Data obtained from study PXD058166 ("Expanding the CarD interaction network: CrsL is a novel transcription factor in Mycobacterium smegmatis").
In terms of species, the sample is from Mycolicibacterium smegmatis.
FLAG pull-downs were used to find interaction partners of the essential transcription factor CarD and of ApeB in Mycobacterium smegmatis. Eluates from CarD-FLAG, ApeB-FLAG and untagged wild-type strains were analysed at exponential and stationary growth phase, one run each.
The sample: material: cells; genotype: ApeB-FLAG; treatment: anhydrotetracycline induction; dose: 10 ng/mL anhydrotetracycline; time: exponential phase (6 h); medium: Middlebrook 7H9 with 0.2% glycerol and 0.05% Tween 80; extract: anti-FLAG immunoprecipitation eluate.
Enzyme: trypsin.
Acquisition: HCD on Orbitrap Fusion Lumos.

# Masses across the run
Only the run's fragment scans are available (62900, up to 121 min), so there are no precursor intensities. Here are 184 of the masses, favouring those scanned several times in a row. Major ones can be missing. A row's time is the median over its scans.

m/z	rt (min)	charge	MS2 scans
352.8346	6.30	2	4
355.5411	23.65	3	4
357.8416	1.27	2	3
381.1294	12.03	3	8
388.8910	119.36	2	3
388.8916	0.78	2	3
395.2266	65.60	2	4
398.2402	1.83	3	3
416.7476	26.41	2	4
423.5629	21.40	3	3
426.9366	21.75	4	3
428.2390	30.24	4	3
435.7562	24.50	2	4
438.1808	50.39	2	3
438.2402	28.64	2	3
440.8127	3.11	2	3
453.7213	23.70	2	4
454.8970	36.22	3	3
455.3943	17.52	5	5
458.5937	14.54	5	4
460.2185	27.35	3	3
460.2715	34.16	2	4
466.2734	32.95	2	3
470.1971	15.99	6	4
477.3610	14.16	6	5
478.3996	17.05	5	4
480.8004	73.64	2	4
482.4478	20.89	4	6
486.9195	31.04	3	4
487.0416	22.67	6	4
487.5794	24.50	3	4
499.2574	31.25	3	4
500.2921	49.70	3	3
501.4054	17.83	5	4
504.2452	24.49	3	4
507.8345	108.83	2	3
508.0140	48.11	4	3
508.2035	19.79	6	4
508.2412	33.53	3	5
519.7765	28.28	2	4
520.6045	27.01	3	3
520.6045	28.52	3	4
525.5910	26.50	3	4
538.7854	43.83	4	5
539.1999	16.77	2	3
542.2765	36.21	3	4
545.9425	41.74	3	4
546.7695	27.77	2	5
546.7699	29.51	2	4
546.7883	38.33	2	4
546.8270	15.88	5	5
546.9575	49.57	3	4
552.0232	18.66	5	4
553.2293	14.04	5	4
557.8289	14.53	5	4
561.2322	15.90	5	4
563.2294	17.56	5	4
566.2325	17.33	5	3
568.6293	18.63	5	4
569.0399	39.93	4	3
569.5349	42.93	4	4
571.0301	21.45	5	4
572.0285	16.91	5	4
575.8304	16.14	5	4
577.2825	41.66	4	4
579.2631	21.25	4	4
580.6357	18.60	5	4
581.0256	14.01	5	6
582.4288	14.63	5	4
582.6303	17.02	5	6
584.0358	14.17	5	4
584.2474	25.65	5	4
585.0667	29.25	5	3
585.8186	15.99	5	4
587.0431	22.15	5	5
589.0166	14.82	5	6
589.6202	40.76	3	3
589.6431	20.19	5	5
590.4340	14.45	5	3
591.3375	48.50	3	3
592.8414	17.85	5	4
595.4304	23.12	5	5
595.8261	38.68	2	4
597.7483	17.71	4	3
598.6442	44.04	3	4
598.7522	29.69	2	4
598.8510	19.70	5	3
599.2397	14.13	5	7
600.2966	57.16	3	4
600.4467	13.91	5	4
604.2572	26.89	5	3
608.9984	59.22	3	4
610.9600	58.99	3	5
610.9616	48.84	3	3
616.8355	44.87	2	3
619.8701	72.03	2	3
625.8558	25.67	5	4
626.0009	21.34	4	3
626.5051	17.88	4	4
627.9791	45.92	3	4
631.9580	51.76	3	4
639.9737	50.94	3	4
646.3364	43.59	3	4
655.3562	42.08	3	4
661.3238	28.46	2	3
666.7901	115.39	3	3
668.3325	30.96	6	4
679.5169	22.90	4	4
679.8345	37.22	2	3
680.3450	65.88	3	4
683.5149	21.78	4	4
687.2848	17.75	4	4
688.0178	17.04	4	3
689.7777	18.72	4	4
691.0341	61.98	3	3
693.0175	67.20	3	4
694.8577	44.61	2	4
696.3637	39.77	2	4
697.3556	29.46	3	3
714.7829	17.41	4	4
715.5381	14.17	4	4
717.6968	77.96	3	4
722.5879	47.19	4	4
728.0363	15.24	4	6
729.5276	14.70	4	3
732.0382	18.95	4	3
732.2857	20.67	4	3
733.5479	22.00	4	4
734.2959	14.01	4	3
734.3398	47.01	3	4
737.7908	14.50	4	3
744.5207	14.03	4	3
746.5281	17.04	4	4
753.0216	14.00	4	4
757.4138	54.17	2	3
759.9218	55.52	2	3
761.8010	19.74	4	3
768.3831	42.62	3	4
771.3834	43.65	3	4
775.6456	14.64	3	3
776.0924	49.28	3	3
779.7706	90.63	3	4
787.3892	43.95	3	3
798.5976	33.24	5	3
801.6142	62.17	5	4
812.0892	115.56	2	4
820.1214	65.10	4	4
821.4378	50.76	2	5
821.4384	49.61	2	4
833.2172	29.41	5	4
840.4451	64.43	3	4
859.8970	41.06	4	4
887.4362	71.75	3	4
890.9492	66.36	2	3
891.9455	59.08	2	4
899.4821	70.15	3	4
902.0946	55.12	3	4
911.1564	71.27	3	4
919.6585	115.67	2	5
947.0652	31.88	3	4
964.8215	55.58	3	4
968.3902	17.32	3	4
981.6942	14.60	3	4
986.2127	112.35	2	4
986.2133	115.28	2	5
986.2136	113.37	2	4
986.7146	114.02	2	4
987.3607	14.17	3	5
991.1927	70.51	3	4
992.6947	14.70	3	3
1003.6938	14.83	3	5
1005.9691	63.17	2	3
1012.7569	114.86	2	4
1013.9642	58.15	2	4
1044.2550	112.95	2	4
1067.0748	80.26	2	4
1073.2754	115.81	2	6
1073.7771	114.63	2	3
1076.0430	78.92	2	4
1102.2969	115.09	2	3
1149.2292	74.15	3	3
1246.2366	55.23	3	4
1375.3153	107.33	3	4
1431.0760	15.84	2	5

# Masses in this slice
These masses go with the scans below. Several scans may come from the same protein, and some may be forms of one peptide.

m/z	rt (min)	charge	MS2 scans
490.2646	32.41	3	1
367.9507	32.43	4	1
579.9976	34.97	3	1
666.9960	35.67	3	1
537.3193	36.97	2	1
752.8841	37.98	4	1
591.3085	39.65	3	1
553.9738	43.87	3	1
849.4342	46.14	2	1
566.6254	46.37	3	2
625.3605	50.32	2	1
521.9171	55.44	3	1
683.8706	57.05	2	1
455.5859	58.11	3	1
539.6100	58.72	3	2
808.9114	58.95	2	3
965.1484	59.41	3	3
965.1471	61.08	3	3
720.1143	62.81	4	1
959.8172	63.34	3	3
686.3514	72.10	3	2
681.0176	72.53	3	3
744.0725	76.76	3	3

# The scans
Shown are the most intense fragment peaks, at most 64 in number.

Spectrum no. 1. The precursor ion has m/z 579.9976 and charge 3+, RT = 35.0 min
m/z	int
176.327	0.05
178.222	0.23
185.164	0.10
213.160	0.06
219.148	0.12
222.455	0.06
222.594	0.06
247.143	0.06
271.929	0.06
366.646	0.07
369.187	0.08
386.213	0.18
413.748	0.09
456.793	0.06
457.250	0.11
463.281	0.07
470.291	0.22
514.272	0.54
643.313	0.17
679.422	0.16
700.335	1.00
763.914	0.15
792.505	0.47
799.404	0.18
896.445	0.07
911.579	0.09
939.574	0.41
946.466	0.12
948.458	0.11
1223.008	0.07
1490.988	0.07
Assignment: VIGRPGVIFVGEGAPNR
Probability: 99%
Protein: Conserved transmembrane protein (MSMEI_4186, I7FPJ5)
Peaks accounted for:
185.16	a2
213.16	b2
219.15	internal FV-CO
247.14	internal FV
369.19	y3-NH3
386.21	y3
457.25	y4
470.29	b9(2+)
514.27	y5
643.31	y6
679.42	b7
700.34	y7
792.51	b8
799.40	y8
911.58	a9
939.57	b9
946.47	y9

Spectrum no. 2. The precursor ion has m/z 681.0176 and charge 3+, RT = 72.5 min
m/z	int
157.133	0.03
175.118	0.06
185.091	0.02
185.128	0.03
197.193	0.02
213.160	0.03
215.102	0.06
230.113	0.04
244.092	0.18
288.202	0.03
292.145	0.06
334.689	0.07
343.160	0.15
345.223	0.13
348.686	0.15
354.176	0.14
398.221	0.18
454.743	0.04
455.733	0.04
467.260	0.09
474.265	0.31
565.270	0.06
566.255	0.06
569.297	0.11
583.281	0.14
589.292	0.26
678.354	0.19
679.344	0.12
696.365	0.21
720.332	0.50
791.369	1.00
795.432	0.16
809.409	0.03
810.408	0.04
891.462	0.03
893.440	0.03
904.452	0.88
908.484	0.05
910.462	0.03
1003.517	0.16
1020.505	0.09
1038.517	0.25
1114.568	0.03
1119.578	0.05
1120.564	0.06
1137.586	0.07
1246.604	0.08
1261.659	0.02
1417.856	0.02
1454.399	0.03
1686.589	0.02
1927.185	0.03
Assignment: QTPQQIVDQVLAMDEGLR
Probability: 99%
Protein: UvrABC system protein A (uvrA, A0QYW4)
Peaks accounted for:
157.13	internal LA-CO
175.12	y1
185.13	internal LA
213.16	internal IV
215.10	internal VD
230.11	b2
244.09	internal DQ
288.20	y2
343.16	internal VDQ
345.22	y3
354.18	internal PQQ
467.26	internal PQQI
474.27	y4
565.27	b5-H2O
566.26	b5-NH3
583.28	b5
589.29	y5
678.35	b6-H2O
679.34	b6-NH3
696.37	b6
720.33	y6
791.37	y7
795.43	b7
893.44	b8-NH3
904.45	y8
910.46	b8
1003.52	y9
1020.51	b9-H2O
1038.52	b9
1119.58	b10-H2O
1120.56	b10-NH3
1137.59	b10
1246.60	y11

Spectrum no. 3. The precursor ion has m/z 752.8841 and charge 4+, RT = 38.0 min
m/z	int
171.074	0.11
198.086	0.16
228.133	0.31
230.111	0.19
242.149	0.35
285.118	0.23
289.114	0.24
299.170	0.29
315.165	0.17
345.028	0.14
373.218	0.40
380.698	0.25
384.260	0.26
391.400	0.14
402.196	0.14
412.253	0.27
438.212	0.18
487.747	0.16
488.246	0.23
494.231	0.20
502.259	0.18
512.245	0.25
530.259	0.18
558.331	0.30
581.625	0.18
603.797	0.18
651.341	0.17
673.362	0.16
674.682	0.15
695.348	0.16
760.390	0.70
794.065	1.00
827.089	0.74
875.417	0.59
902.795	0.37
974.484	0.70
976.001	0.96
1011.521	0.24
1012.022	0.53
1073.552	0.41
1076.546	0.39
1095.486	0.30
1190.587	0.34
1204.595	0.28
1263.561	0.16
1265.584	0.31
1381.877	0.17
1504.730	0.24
Assignment: GASSGGIVTQEAPIHVSNVMVVDSDGKPTR
Probability: 90%
Protein: Large ribosomal subunit protein uL24 (rplX, A0QSG0)
Peaks accounted for:
198.09	b3-H2O
228.13	internal GGI
230.11	internal TQ
285.12	b4-H2O
289.11	internal SSGG
315.17	internal SGGI
373.22	y3
380.70	y7(2+)
438.21	y8(2+)
487.75	y9(2+)
502.26	a7
512.25	b7-H2O
530.26	b7
558.33	y5
673.36	y6
674.68	y19(3+)
760.39	y7
794.07	y22(3+)
827.09	y23(3+)
875.42	y8
902.80	y26(3+)
974.48	y9
976.00	y18(2+)
1011.52	y19(2+)
1012.02	y19(2+) iso1
1073.55	y10
1190.59	y22(2+)
1204.60	y11
1504.73	y14

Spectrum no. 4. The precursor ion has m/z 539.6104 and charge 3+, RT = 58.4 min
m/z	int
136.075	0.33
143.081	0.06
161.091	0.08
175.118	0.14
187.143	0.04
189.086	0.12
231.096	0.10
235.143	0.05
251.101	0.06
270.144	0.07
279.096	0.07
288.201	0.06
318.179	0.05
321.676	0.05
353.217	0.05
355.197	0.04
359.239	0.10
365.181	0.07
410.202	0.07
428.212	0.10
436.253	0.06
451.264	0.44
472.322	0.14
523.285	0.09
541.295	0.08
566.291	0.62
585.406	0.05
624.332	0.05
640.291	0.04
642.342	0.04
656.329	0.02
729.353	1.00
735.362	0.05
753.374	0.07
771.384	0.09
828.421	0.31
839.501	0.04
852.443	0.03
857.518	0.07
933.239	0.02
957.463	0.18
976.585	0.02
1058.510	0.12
Assignment: STVGTITEVYDYLR
Probability: 99%
Protein: UvrABC system protein A (uvrA, A0QYW4)
Peaks accounted for:
136.08	immonium Y
161.09	a2
175.12	y1
189.09	b2
231.10	internal TE
251.10	internal YD-CO
270.14	b3-H2O
279.10	internal YD
288.20	y2
365.18	y5(2+)
428.21	b5-H2O
451.26	y3
541.30	b6-H2O
566.29	y4
642.34	b7-H2O
656.33	y11-H2O(2+)
729.35	y5
771.38	b8-H2O
828.42	y6
957.46	y7
1058.51	y8

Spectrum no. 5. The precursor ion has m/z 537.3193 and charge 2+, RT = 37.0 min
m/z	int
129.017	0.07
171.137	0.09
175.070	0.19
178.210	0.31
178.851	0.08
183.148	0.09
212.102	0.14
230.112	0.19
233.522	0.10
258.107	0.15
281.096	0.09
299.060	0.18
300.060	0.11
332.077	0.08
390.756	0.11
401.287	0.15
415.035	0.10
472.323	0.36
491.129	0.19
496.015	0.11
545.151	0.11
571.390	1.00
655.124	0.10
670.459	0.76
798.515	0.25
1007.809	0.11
Assignment: SSTQVVALLR
Probability: 99%
Protein: Glycerol-3-phosphate dehydrogenase (MSMEG_1736, A0QT70)
Peaks accounted for:
175.07	b2
212.10	internal TQ-H2O
230.11	internal TQ
258.11	b3-H2O
401.29	y3
472.32	y4
571.39	y5
670.46	y6
798.52	y7

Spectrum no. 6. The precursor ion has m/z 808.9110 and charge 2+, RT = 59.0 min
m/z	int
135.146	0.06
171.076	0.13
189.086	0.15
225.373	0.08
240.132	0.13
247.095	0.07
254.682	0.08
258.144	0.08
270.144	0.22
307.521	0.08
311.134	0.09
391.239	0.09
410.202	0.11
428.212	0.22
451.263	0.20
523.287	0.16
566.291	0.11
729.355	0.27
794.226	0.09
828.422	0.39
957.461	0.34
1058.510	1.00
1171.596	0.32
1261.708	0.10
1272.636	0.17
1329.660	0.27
Same neutral mass as scan 4, in a different charge state. Shared peaks include that scan's b2, y3, y4, y5, y6, y7 and y8.
Assignment: STVGTITEVYDYLR
Probability: 99%
Protein: UvrABC system protein A (uvrA, A0QYW4)
Peaks accounted for:
171.08	b2-H2O
189.09	b2
240.13	internal TVG-H2O
258.14	internal TVG
270.14	b3-H2O
428.21	b5-H2O
451.26	y3
566.29	y4
729.36	y5
828.42	y6
957.46	y7
1058.51	y8
1171.60	y9
1272.64	y10
1329.66	y11

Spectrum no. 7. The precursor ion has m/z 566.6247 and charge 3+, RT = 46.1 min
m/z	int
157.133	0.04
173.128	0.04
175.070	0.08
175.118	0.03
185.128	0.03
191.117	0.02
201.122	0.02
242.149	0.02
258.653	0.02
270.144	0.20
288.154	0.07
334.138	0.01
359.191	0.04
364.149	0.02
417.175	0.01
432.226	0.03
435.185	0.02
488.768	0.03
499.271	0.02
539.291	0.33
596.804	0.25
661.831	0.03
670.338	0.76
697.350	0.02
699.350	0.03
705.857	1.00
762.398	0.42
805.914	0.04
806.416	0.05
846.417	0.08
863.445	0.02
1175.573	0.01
Assignment: SSLAFDTIFAEGQRR
Probability: 99%
Protein: UvrABC system protein A (uvrA, A0QYW4)
Peaks accounted for:
157.13	internal LA-CO
173.13	internal SL-CO
175.07	b2
175.12	y1
185.13	internal LA
201.12	internal SL
258.65	y4(2+)
270.14	b3-H2O
288.15	b3
334.14	internal AFD
359.19	b4
364.15	internal FDT
432.23	y7(2+)
435.19	internal AFDT
488.77	y8(2+)
499.27	y4-NH3
539.29	y9(2+)
596.80	y10(2+)
661.83	y11-NH3(2+)
670.34	y11(2+)
697.35	y12-NH3(2+)
699.35	y6-NH3
705.86	y12(2+)
762.40	y13(2+)
805.91	y14(2+)
806.42	y14(2+) iso1
846.42	y7-NH3
863.45	y7
1175.57	y10-NH3

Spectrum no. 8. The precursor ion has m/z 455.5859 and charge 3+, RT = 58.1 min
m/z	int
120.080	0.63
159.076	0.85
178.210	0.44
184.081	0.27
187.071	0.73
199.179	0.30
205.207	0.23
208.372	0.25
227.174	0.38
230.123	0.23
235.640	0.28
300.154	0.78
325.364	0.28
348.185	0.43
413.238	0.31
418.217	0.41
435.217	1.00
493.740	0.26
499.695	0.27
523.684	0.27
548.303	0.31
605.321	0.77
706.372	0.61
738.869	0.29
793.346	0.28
Assignment: DALIVFTGLSGSGK
Probability: 99%
Protein: UvrABC system protein A (uvrA, A0QYW4)
Peaks accounted for:
120.08	immonium F
159.08	a2
187.07	b2
199.18	internal LI-CO
227.17	internal LI
300.15	b3
348.19	y4
413.24	b4
418.22	y9-H2O(2+)
435.22	y5
548.30	y6
605.32	y7
706.37	y8

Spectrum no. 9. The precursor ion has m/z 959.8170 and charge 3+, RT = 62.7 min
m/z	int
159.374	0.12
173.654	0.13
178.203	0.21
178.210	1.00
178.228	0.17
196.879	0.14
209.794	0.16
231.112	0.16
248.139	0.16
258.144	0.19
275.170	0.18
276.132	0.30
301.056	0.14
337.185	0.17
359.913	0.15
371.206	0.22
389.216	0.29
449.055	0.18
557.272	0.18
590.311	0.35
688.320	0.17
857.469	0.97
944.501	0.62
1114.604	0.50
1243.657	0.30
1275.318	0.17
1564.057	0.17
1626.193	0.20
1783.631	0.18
Assignment: QFLGQMDKPDVDFIEGLSPAVSIDQK
Probability: 90%
Protein: UvrABC system protein A (uvrA, A0QYW4)
Peaks accounted for:
248.14	a2
258.14	y2-NH3
275.17	y2
276.13	b2
371.21	b3-H2O
389.22	b3
557.27	b5-NH3
590.31	y5
857.47	y8
944.50	y9
1114.60	y11
1243.66	y12

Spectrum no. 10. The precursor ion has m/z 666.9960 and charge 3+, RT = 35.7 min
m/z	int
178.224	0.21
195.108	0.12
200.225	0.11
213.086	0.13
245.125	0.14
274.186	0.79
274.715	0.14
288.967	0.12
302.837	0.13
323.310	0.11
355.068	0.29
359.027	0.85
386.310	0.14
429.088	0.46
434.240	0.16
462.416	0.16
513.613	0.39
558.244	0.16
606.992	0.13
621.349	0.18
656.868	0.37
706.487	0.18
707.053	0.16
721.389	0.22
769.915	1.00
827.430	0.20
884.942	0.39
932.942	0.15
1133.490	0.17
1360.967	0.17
Assignment: ETDDPEAIQRGDAVLDVR
Probability: 90%
Protein: Serine aminopeptidase S33 domain-containing protein (MSMEI_2550, I7FJU5)
Peaks accounted for:
195.11	y3(2+)
213.09	b2-H2O
274.19	y2
621.35	y11(2+)
656.87	y12(2+)
721.39	y13(2+)
769.92	y14(2+)
827.43	y15(2+)
884.94	y16(2+)

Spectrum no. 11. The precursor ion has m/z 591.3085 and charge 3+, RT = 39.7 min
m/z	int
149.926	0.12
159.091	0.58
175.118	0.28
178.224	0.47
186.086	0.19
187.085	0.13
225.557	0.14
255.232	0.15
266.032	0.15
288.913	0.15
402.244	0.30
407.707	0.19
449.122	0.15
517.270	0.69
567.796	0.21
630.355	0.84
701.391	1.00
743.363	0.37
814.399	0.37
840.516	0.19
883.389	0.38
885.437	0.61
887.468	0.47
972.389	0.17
Assignment: KAEGQTGAAAWALDNLR
Probability: 99%
Protein: Conserved transmembrane protein (MSMEI_4186, I7FPJ5)
Peaks accounted for:
159.09	immonium W
175.12	y1
186.09	internal GQ
402.24	y3
407.71	b9(2+)
517.27	y4
630.36	y5
701.39	y6
743.36	b8
814.40	b9
885.44	b10
887.47	y7

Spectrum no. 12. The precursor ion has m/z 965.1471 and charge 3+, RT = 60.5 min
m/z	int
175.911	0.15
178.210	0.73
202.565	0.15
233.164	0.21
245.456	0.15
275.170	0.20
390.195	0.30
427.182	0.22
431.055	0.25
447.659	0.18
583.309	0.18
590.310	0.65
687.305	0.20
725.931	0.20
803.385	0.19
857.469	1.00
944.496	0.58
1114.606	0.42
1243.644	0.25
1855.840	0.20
Compared with scan 9, the neutral mass is about 15.99 Da heavier. Shared peaks include that scan's y2, y5, y8, y9, y11 and y12.
Assignment: QFLGQM(+15.99)DKPDVDFIEGLSPAVSIDQK
Probability: 90%
Protein: UvrABC system protein A (uvrA, A0QYW4)
Peaks accounted for:
275.17	y2
390.20	y3
427.18	internal PDVD
583.31	internal PAVSID
590.31	y5
687.31	b12-NH3(2+)
857.47	y8
944.50	y9
1114.61	y11
1243.64	y12

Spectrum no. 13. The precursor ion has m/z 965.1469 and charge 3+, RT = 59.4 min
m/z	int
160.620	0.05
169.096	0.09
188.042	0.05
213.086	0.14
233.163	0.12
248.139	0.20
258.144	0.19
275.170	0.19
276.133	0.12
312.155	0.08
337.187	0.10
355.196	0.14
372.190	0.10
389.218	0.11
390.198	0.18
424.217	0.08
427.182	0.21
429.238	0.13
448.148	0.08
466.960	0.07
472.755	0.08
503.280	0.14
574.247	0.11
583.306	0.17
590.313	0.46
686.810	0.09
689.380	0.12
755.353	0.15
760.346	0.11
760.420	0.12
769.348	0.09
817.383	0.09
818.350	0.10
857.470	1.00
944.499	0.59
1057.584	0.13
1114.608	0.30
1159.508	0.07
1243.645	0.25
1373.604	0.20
Same precursor as scan 12. Shared peaks include scan 12's y2, y3, y5, y8, y9, y11 and y12.
Assignment: QFLGQM(+15.99)DKPDVDFIEGLSPAVSIDQK
Probability: 99%
Protein: UvrABC system protein A (uvrA, A0QYW4)
Peaks accounted for:
169.10	internal PA
213.09	internal PD
248.14	a2
258.14	y2-NH3
275.17	y2
276.13	b2
312.16	internal PDV
355.20	internal GLSP
372.19	b3-NH3
389.22	b3
390.20	y3
427.18	internal PDVD
429.24	y8(2+)
448.15	internal GQM(+15.99)D
472.76	y9(2+)
503.28	y4
574.25	internal PDVDF
583.31	internal PAVSID
590.31	y5
686.81	b12-H2O(2+)
689.38	y6
760.35	b13-H2O(2+)
760.42	y7
769.35	b13(2+)
817.38	b14-NH3(2+)
818.35	b7-H2O
857.47	y8
944.50	y9
1057.58	y10
1114.61	y11
1159.51	b10-NH3
1243.65	y12
1373.60	b12-NH3

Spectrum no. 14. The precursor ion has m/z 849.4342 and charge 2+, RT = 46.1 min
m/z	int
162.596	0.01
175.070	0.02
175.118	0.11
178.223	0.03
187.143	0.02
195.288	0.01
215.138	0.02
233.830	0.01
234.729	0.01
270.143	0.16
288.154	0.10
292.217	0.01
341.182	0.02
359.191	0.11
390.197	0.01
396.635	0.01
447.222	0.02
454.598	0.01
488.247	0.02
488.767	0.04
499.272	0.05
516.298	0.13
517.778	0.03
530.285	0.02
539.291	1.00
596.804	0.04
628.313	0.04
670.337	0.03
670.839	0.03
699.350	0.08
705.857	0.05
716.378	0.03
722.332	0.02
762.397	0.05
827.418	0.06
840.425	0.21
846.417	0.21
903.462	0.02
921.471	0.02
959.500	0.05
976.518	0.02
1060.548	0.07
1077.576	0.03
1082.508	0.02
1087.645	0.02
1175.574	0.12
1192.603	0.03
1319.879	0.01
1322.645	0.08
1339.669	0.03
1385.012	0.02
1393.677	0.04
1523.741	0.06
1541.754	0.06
Same neutral mass as scan 7, in a different charge state and at about the same time. The peaks in common include that scan's b4, y1, y8(2+), y9(2+), y10(2+), y11(2+), y12(2+) and y13(2+).
Assignment: SSLAFDTIFAEGQRR
Probability: 99%
Protein: UvrABC system protein A (uvrA, A0QYW4)
Peaks accounted for:
175.07	b2
175.12	y1
187.14	internal TI-CO
215.14	internal TI
270.14	b3-H2O
288.15	b3
341.18	b4-H2O
359.19	b4
447.22	internal LAFD
488.25	b5-H2O
488.77	y8(2+)
499.27	y4-NH3
516.30	y4
530.29	y9-H2O(2+)
539.29	y9(2+)
596.80	y10(2+)
628.31	y5-NH3
670.34	y11(2+)
670.84	y11(2+) iso1
699.35	y6-NH3
705.86	y12(2+)
716.38	y6
722.33	b7
762.40	y13(2+)
840.43	parent-H2O(2+)
846.42	y7-NH3
959.50	y8-NH3
1060.55	y9-NH3
1077.58	y9
1175.57	y10-NH3
1192.60	y10
1322.65	y11-NH3
1339.67	y11
1393.68	y12-NH3
1523.74	b14

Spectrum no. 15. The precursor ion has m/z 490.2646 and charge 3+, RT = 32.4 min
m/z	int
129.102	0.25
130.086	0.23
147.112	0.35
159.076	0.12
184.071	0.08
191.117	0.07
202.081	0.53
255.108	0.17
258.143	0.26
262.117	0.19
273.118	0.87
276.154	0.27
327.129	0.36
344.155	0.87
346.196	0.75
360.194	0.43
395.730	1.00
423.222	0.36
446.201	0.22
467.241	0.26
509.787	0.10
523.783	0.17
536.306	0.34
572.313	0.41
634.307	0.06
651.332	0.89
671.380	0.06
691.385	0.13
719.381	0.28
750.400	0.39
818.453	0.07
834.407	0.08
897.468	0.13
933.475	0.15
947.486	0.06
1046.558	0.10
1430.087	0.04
Assignment: TRKGEFVDLFEK
Probability: 99%
Protein: UvrABC system protein A (uvrA, A0QYW4)
Peaks accounted for:
129.10	y1-H2O
130.09	y1-NH3
147.11	y1
258.14	y2-H2O
276.15	y2
360.19	b6(2+)
423.22	y3
467.24	b8(2+)
523.78	b9(2+)
536.31	y4
572.31	b5
634.31	y5-NH3
651.33	y5
691.39	a6
719.38	b6
750.40	y6
818.45	b7
897.47	y7
933.48	b8
1046.56	b9

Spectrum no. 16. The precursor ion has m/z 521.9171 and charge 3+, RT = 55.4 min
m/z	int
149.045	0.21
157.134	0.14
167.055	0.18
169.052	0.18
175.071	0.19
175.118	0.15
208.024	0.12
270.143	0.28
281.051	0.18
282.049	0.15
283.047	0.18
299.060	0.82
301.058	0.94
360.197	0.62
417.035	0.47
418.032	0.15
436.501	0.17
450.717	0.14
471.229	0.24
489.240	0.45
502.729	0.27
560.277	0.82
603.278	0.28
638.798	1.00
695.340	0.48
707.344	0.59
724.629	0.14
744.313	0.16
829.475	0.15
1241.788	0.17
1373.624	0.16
Against scan 7, this peptide measures about 134.12 Da lighter. Recurring here: scan 7's b2 and y1. Shifted by that mass, divided by the ion's charge: that scan's y11(2+) to 603.28 (y10(2+) here), y12(2+) to 638.80 (y11(2+) here), y13(2+) to 695.34 (y12(2+) here).
Assignment: SSLAFDTIFAEGQR + a sodium ion in place of a proton (+21.982 Da) (site open)
Probability: 90%
Protein: UvrABC system protein A (uvrA, A0QYW4)
Peaks accounted for:
175.07	b2
175.12	y1
270.14	b3-H2O
360.20	y3
471.23	y4-H2O
489.24	y4
560.28	y5
603.28	y10(2+)
638.80	y11(2+)
695.34	y12(2+)
707.34	y6
744.31	b7

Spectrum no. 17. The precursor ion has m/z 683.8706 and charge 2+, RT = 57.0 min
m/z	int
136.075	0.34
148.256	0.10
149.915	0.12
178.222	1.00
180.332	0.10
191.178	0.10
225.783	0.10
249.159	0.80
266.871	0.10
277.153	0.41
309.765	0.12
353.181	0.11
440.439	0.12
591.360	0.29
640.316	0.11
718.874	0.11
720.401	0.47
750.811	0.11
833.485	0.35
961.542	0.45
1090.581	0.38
Assignment: YLEQLEFGLVR
Probability: 99%
Protein: Glycerol-3-phosphate dehydrogenase (MSMEG_1736, A0QT70)
Peaks accounted for:
136.08	immonium Y
249.16	a2
277.15	b2
591.36	y5
720.40	y6
833.49	y7
961.54	y8
1090.58	y9

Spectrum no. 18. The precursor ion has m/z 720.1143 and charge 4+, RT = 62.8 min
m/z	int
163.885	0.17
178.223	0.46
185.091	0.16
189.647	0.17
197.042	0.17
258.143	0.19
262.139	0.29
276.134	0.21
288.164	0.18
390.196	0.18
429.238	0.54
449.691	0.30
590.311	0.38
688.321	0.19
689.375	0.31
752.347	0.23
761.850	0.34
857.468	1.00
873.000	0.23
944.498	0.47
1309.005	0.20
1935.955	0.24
The same neutral mass as scan 9, in a different charge state and at about the same time. Shared peaks include scan 9's b2, y5, y8 and y9.
Assignment: QFLGQMDKPDVDFIEGLSPAVSIDQK
Probability: 60%
Close rivals: something unlisted (confidence 40%)
Protein: UvrABC system protein A (uvrA, A0QYW4), if the peptide is right
Peaks accounted for:
185.09	internal SP
258.14	y2-NH3
276.13	b2
390.20	y3
429.24	y8(2+)
590.31	y5
689.38	y6
752.35	b13-H2O(2+)
857.47	y8
944.50	y9

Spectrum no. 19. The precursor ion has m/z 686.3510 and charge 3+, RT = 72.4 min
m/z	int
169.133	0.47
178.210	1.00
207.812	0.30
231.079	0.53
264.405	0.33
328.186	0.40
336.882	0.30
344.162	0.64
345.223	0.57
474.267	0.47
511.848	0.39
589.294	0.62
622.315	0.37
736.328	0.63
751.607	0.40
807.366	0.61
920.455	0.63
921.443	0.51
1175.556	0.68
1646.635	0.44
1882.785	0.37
Against scan 2, the neutral mass is about 16.00 Da heavier. Recurring here: scan 2's y3, y4 and y5. Shifted by that mass: scan 2's y6 to 736.33, y7 to 807.37, y8 to 920.46.
Assignment: QTPQQIVDQVLAM(+15.99)DEGLR
Probability: 90%
Protein: UvrABC system protein A (uvrA, A0QYW4)
Peaks accounted for:
328.19	internal IVD
345.22	y3
474.27	y4
589.29	y5
736.33	y6
807.37	y7
920.46	y8

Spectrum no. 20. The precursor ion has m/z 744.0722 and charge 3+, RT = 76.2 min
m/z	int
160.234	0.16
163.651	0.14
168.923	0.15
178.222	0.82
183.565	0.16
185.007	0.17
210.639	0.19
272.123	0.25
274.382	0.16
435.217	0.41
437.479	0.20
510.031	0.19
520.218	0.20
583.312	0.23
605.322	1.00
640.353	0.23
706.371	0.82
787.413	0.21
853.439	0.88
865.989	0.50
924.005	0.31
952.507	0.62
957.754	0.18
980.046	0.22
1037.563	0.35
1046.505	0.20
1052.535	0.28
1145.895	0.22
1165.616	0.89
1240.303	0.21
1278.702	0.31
Relative to scan 8, the neutral mass is about 865.46 Da heavier. Recurring here: that scan's y5, y7 and y8. Shifted by that mass: scan 8's b2 to 1052.54 (b10 here), b3 to 1165.62 (b11 here), b4 to 1278.70 (b12 here).
Assignment: GVDLDLPRDALIVFTGLSGSGK
Probability: 90%
Protein: UvrABC system protein A (uvrA, A0QYW4)
Peaks accounted for:
272.12	b3
435.22	y5
583.31	b11(2+)
605.32	y7
706.37	y8
853.44	y9
865.99	y17(2+)
952.51	y10
980.05	y19(2+)
1037.56	y20(2+)
1052.54	b10
1165.62	b11
1278.70	b12

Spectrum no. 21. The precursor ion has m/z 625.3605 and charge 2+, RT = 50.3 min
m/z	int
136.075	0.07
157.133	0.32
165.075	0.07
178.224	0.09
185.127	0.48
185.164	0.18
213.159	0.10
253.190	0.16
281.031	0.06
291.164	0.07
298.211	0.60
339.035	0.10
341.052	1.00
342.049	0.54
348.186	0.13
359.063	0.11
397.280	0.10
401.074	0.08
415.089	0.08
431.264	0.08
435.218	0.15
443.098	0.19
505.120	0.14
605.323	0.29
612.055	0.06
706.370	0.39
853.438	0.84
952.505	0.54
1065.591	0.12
Compared with scan 8, the neutral mass is about 115.03 Da lighter. Shared peaks include scan 8's y4, y5, y7 and y8. Moved by the same mass: that scan's b3 to 185.13 (b2 here), b4 to 298.21 (b3 here).
Assignment: ALIVFTGLSGSGK
Probability: 99%
Protein: UvrABC system protein A (uvrA, A0QYW4)
Peaks accounted for:
157.13	a2
185.13	b2
185.16	internal IV-CO
213.16	internal IV
291.16	y3
298.21	b3
348.19	y4
397.28	b4
435.22	y5
605.32	y7
706.37	y8
853.44	y9
952.51	y10
1065.59	y11

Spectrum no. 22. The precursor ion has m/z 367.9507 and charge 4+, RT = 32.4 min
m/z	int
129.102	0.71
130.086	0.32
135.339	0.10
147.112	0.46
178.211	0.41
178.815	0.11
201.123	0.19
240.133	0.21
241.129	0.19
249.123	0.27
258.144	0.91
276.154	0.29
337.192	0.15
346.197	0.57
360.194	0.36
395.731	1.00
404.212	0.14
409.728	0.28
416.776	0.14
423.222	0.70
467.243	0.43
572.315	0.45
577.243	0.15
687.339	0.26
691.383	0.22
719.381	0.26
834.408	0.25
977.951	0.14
Same neutral mass as scan 15, in a different charge state and at about the same time. Shared peaks include that scan's b5, b6, b6(2+), b8(2+), y1, y2 and y3.
Assignment: TRKGEFVDLFEK
Probability: 99%
Protein: UvrABC system protein A (uvrA, A0QYW4)
Peaks accounted for:
129.10	y1-H2O
130.09	y1-NH3
147.11	y1
241.13	b2-NH3
258.14	y2-H2O
276.15	y2
360.19	b6(2+)
409.73	b7(2+)
423.22	y3
467.24	b8(2+)
572.32	b5
691.38	a6
719.38	b6

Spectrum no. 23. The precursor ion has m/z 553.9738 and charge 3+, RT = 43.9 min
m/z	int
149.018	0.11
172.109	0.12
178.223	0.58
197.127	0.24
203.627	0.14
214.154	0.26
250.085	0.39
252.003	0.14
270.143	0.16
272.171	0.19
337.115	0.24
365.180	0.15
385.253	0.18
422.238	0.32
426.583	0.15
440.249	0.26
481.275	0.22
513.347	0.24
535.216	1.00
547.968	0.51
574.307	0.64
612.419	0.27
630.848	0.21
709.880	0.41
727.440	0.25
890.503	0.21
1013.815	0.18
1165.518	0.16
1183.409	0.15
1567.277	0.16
Assignment: QLSALADAYDVKLPR
Probability: 99%
Protein: Bbc-1 (MSMEI_1315, I7FFZ0)
Peaks accounted for:
214.15	a2
272.17	y2
385.25	y3
481.28	y8(2+)
513.35	y4
547.97	parent-H2O(3+)
574.31	y10(2+)
612.42	y5
630.85	y11(2+)
709.88	y13(2+)
727.44	y6
890.50	y7

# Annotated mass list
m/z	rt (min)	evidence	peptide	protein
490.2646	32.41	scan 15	TRKGEFVDLFEK	uvrA
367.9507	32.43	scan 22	TRKGEFVDLFEK	uvrA
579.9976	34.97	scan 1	VIGRPGVIFVGEGAPNR	Conserved transmembrane protein (I7FPJ5)
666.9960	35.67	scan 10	ETDDPEAIQRGDAVLDVR	Serine aminopeptidase S33 domain-containing protein (I7FJU5)
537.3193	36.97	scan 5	SSTQVVALLR	Glycerol-3-phosphate dehydrogenase (A0QT70)
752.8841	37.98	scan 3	GASSGGIVTQEAPIHVSNVMVVDSDGKPTR	rplX
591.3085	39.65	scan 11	KAEGQTGAAAWALDNLR	Conserved transmembrane protein (I7FPJ5)
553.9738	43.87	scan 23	QLSALADAYDVKLPR	Bbc-1 (I7FFZ0)
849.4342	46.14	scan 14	SSLAFDTIFAEGQRR	uvrA
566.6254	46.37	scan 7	SSLAFDTIFAEGQRR	uvrA
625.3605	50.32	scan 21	ALIVFTGLSGSGK	uvrA
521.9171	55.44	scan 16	SSLAFDTIFAEGQR + a sodium ion in place of a proton (+21.982 Da) (site open)	uvrA
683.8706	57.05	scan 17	YLEQLEFGLVR	Glycerol-3-phosphate dehydrogenase (A0QT70)
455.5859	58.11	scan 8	DALIVFTGLSGSGK	uvrA
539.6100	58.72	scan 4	STVGTITEVYDYLR	uvrA
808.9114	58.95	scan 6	STVGTITEVYDYLR	uvrA
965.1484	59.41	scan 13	QFLGQM(+15.99)DKPDVDFIEGLSPAVSIDQK	uvrA
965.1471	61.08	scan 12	QFLGQM(+15.99)DKPDVDFIEGLSPAVSIDQK	uvrA
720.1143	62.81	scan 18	QFLGQMDKPDVDFIEGLSPAVSIDQK (uncertain)	uvrA, if the peptide is right
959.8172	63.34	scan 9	QFLGQMDKPDVDFIEGLSPAVSIDQK	uvrA
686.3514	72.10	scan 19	QTPQQIVDQVLAM(+15.99)DEGLR	uvrA
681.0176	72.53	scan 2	QTPQQIVDQVLAMDEGLR	uvrA
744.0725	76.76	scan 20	GVDLDLPRDALIVFTGLSGSGK	uvrA

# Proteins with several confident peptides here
- Scans 1 and 11: 2 peptides of Conserved transmembrane protein (MSMEI_4186, I7FPJ5). These scans cover residues 103-119 and 140-156 of its 250 residues.
- Scans 2, 4, 6, 7, 8, 9, 12, 13, 14, 15, 16, 19, 20, 21 and 22: 9 peptides of UvrABC system protein A (uvrA, A0QYW4). These scans cover residues 17-53, 64-89, 97-110, 131-148 and 158-169 of its 964 residues. Scan 18 may belong here too.
- Scans 5 and 17: 2 peptides of Glycerol-3-phosphate dehydrogenase (MSMEG_1736, A0QT70). These scans cover residues 83-93 and 202-211 of its 581 residues.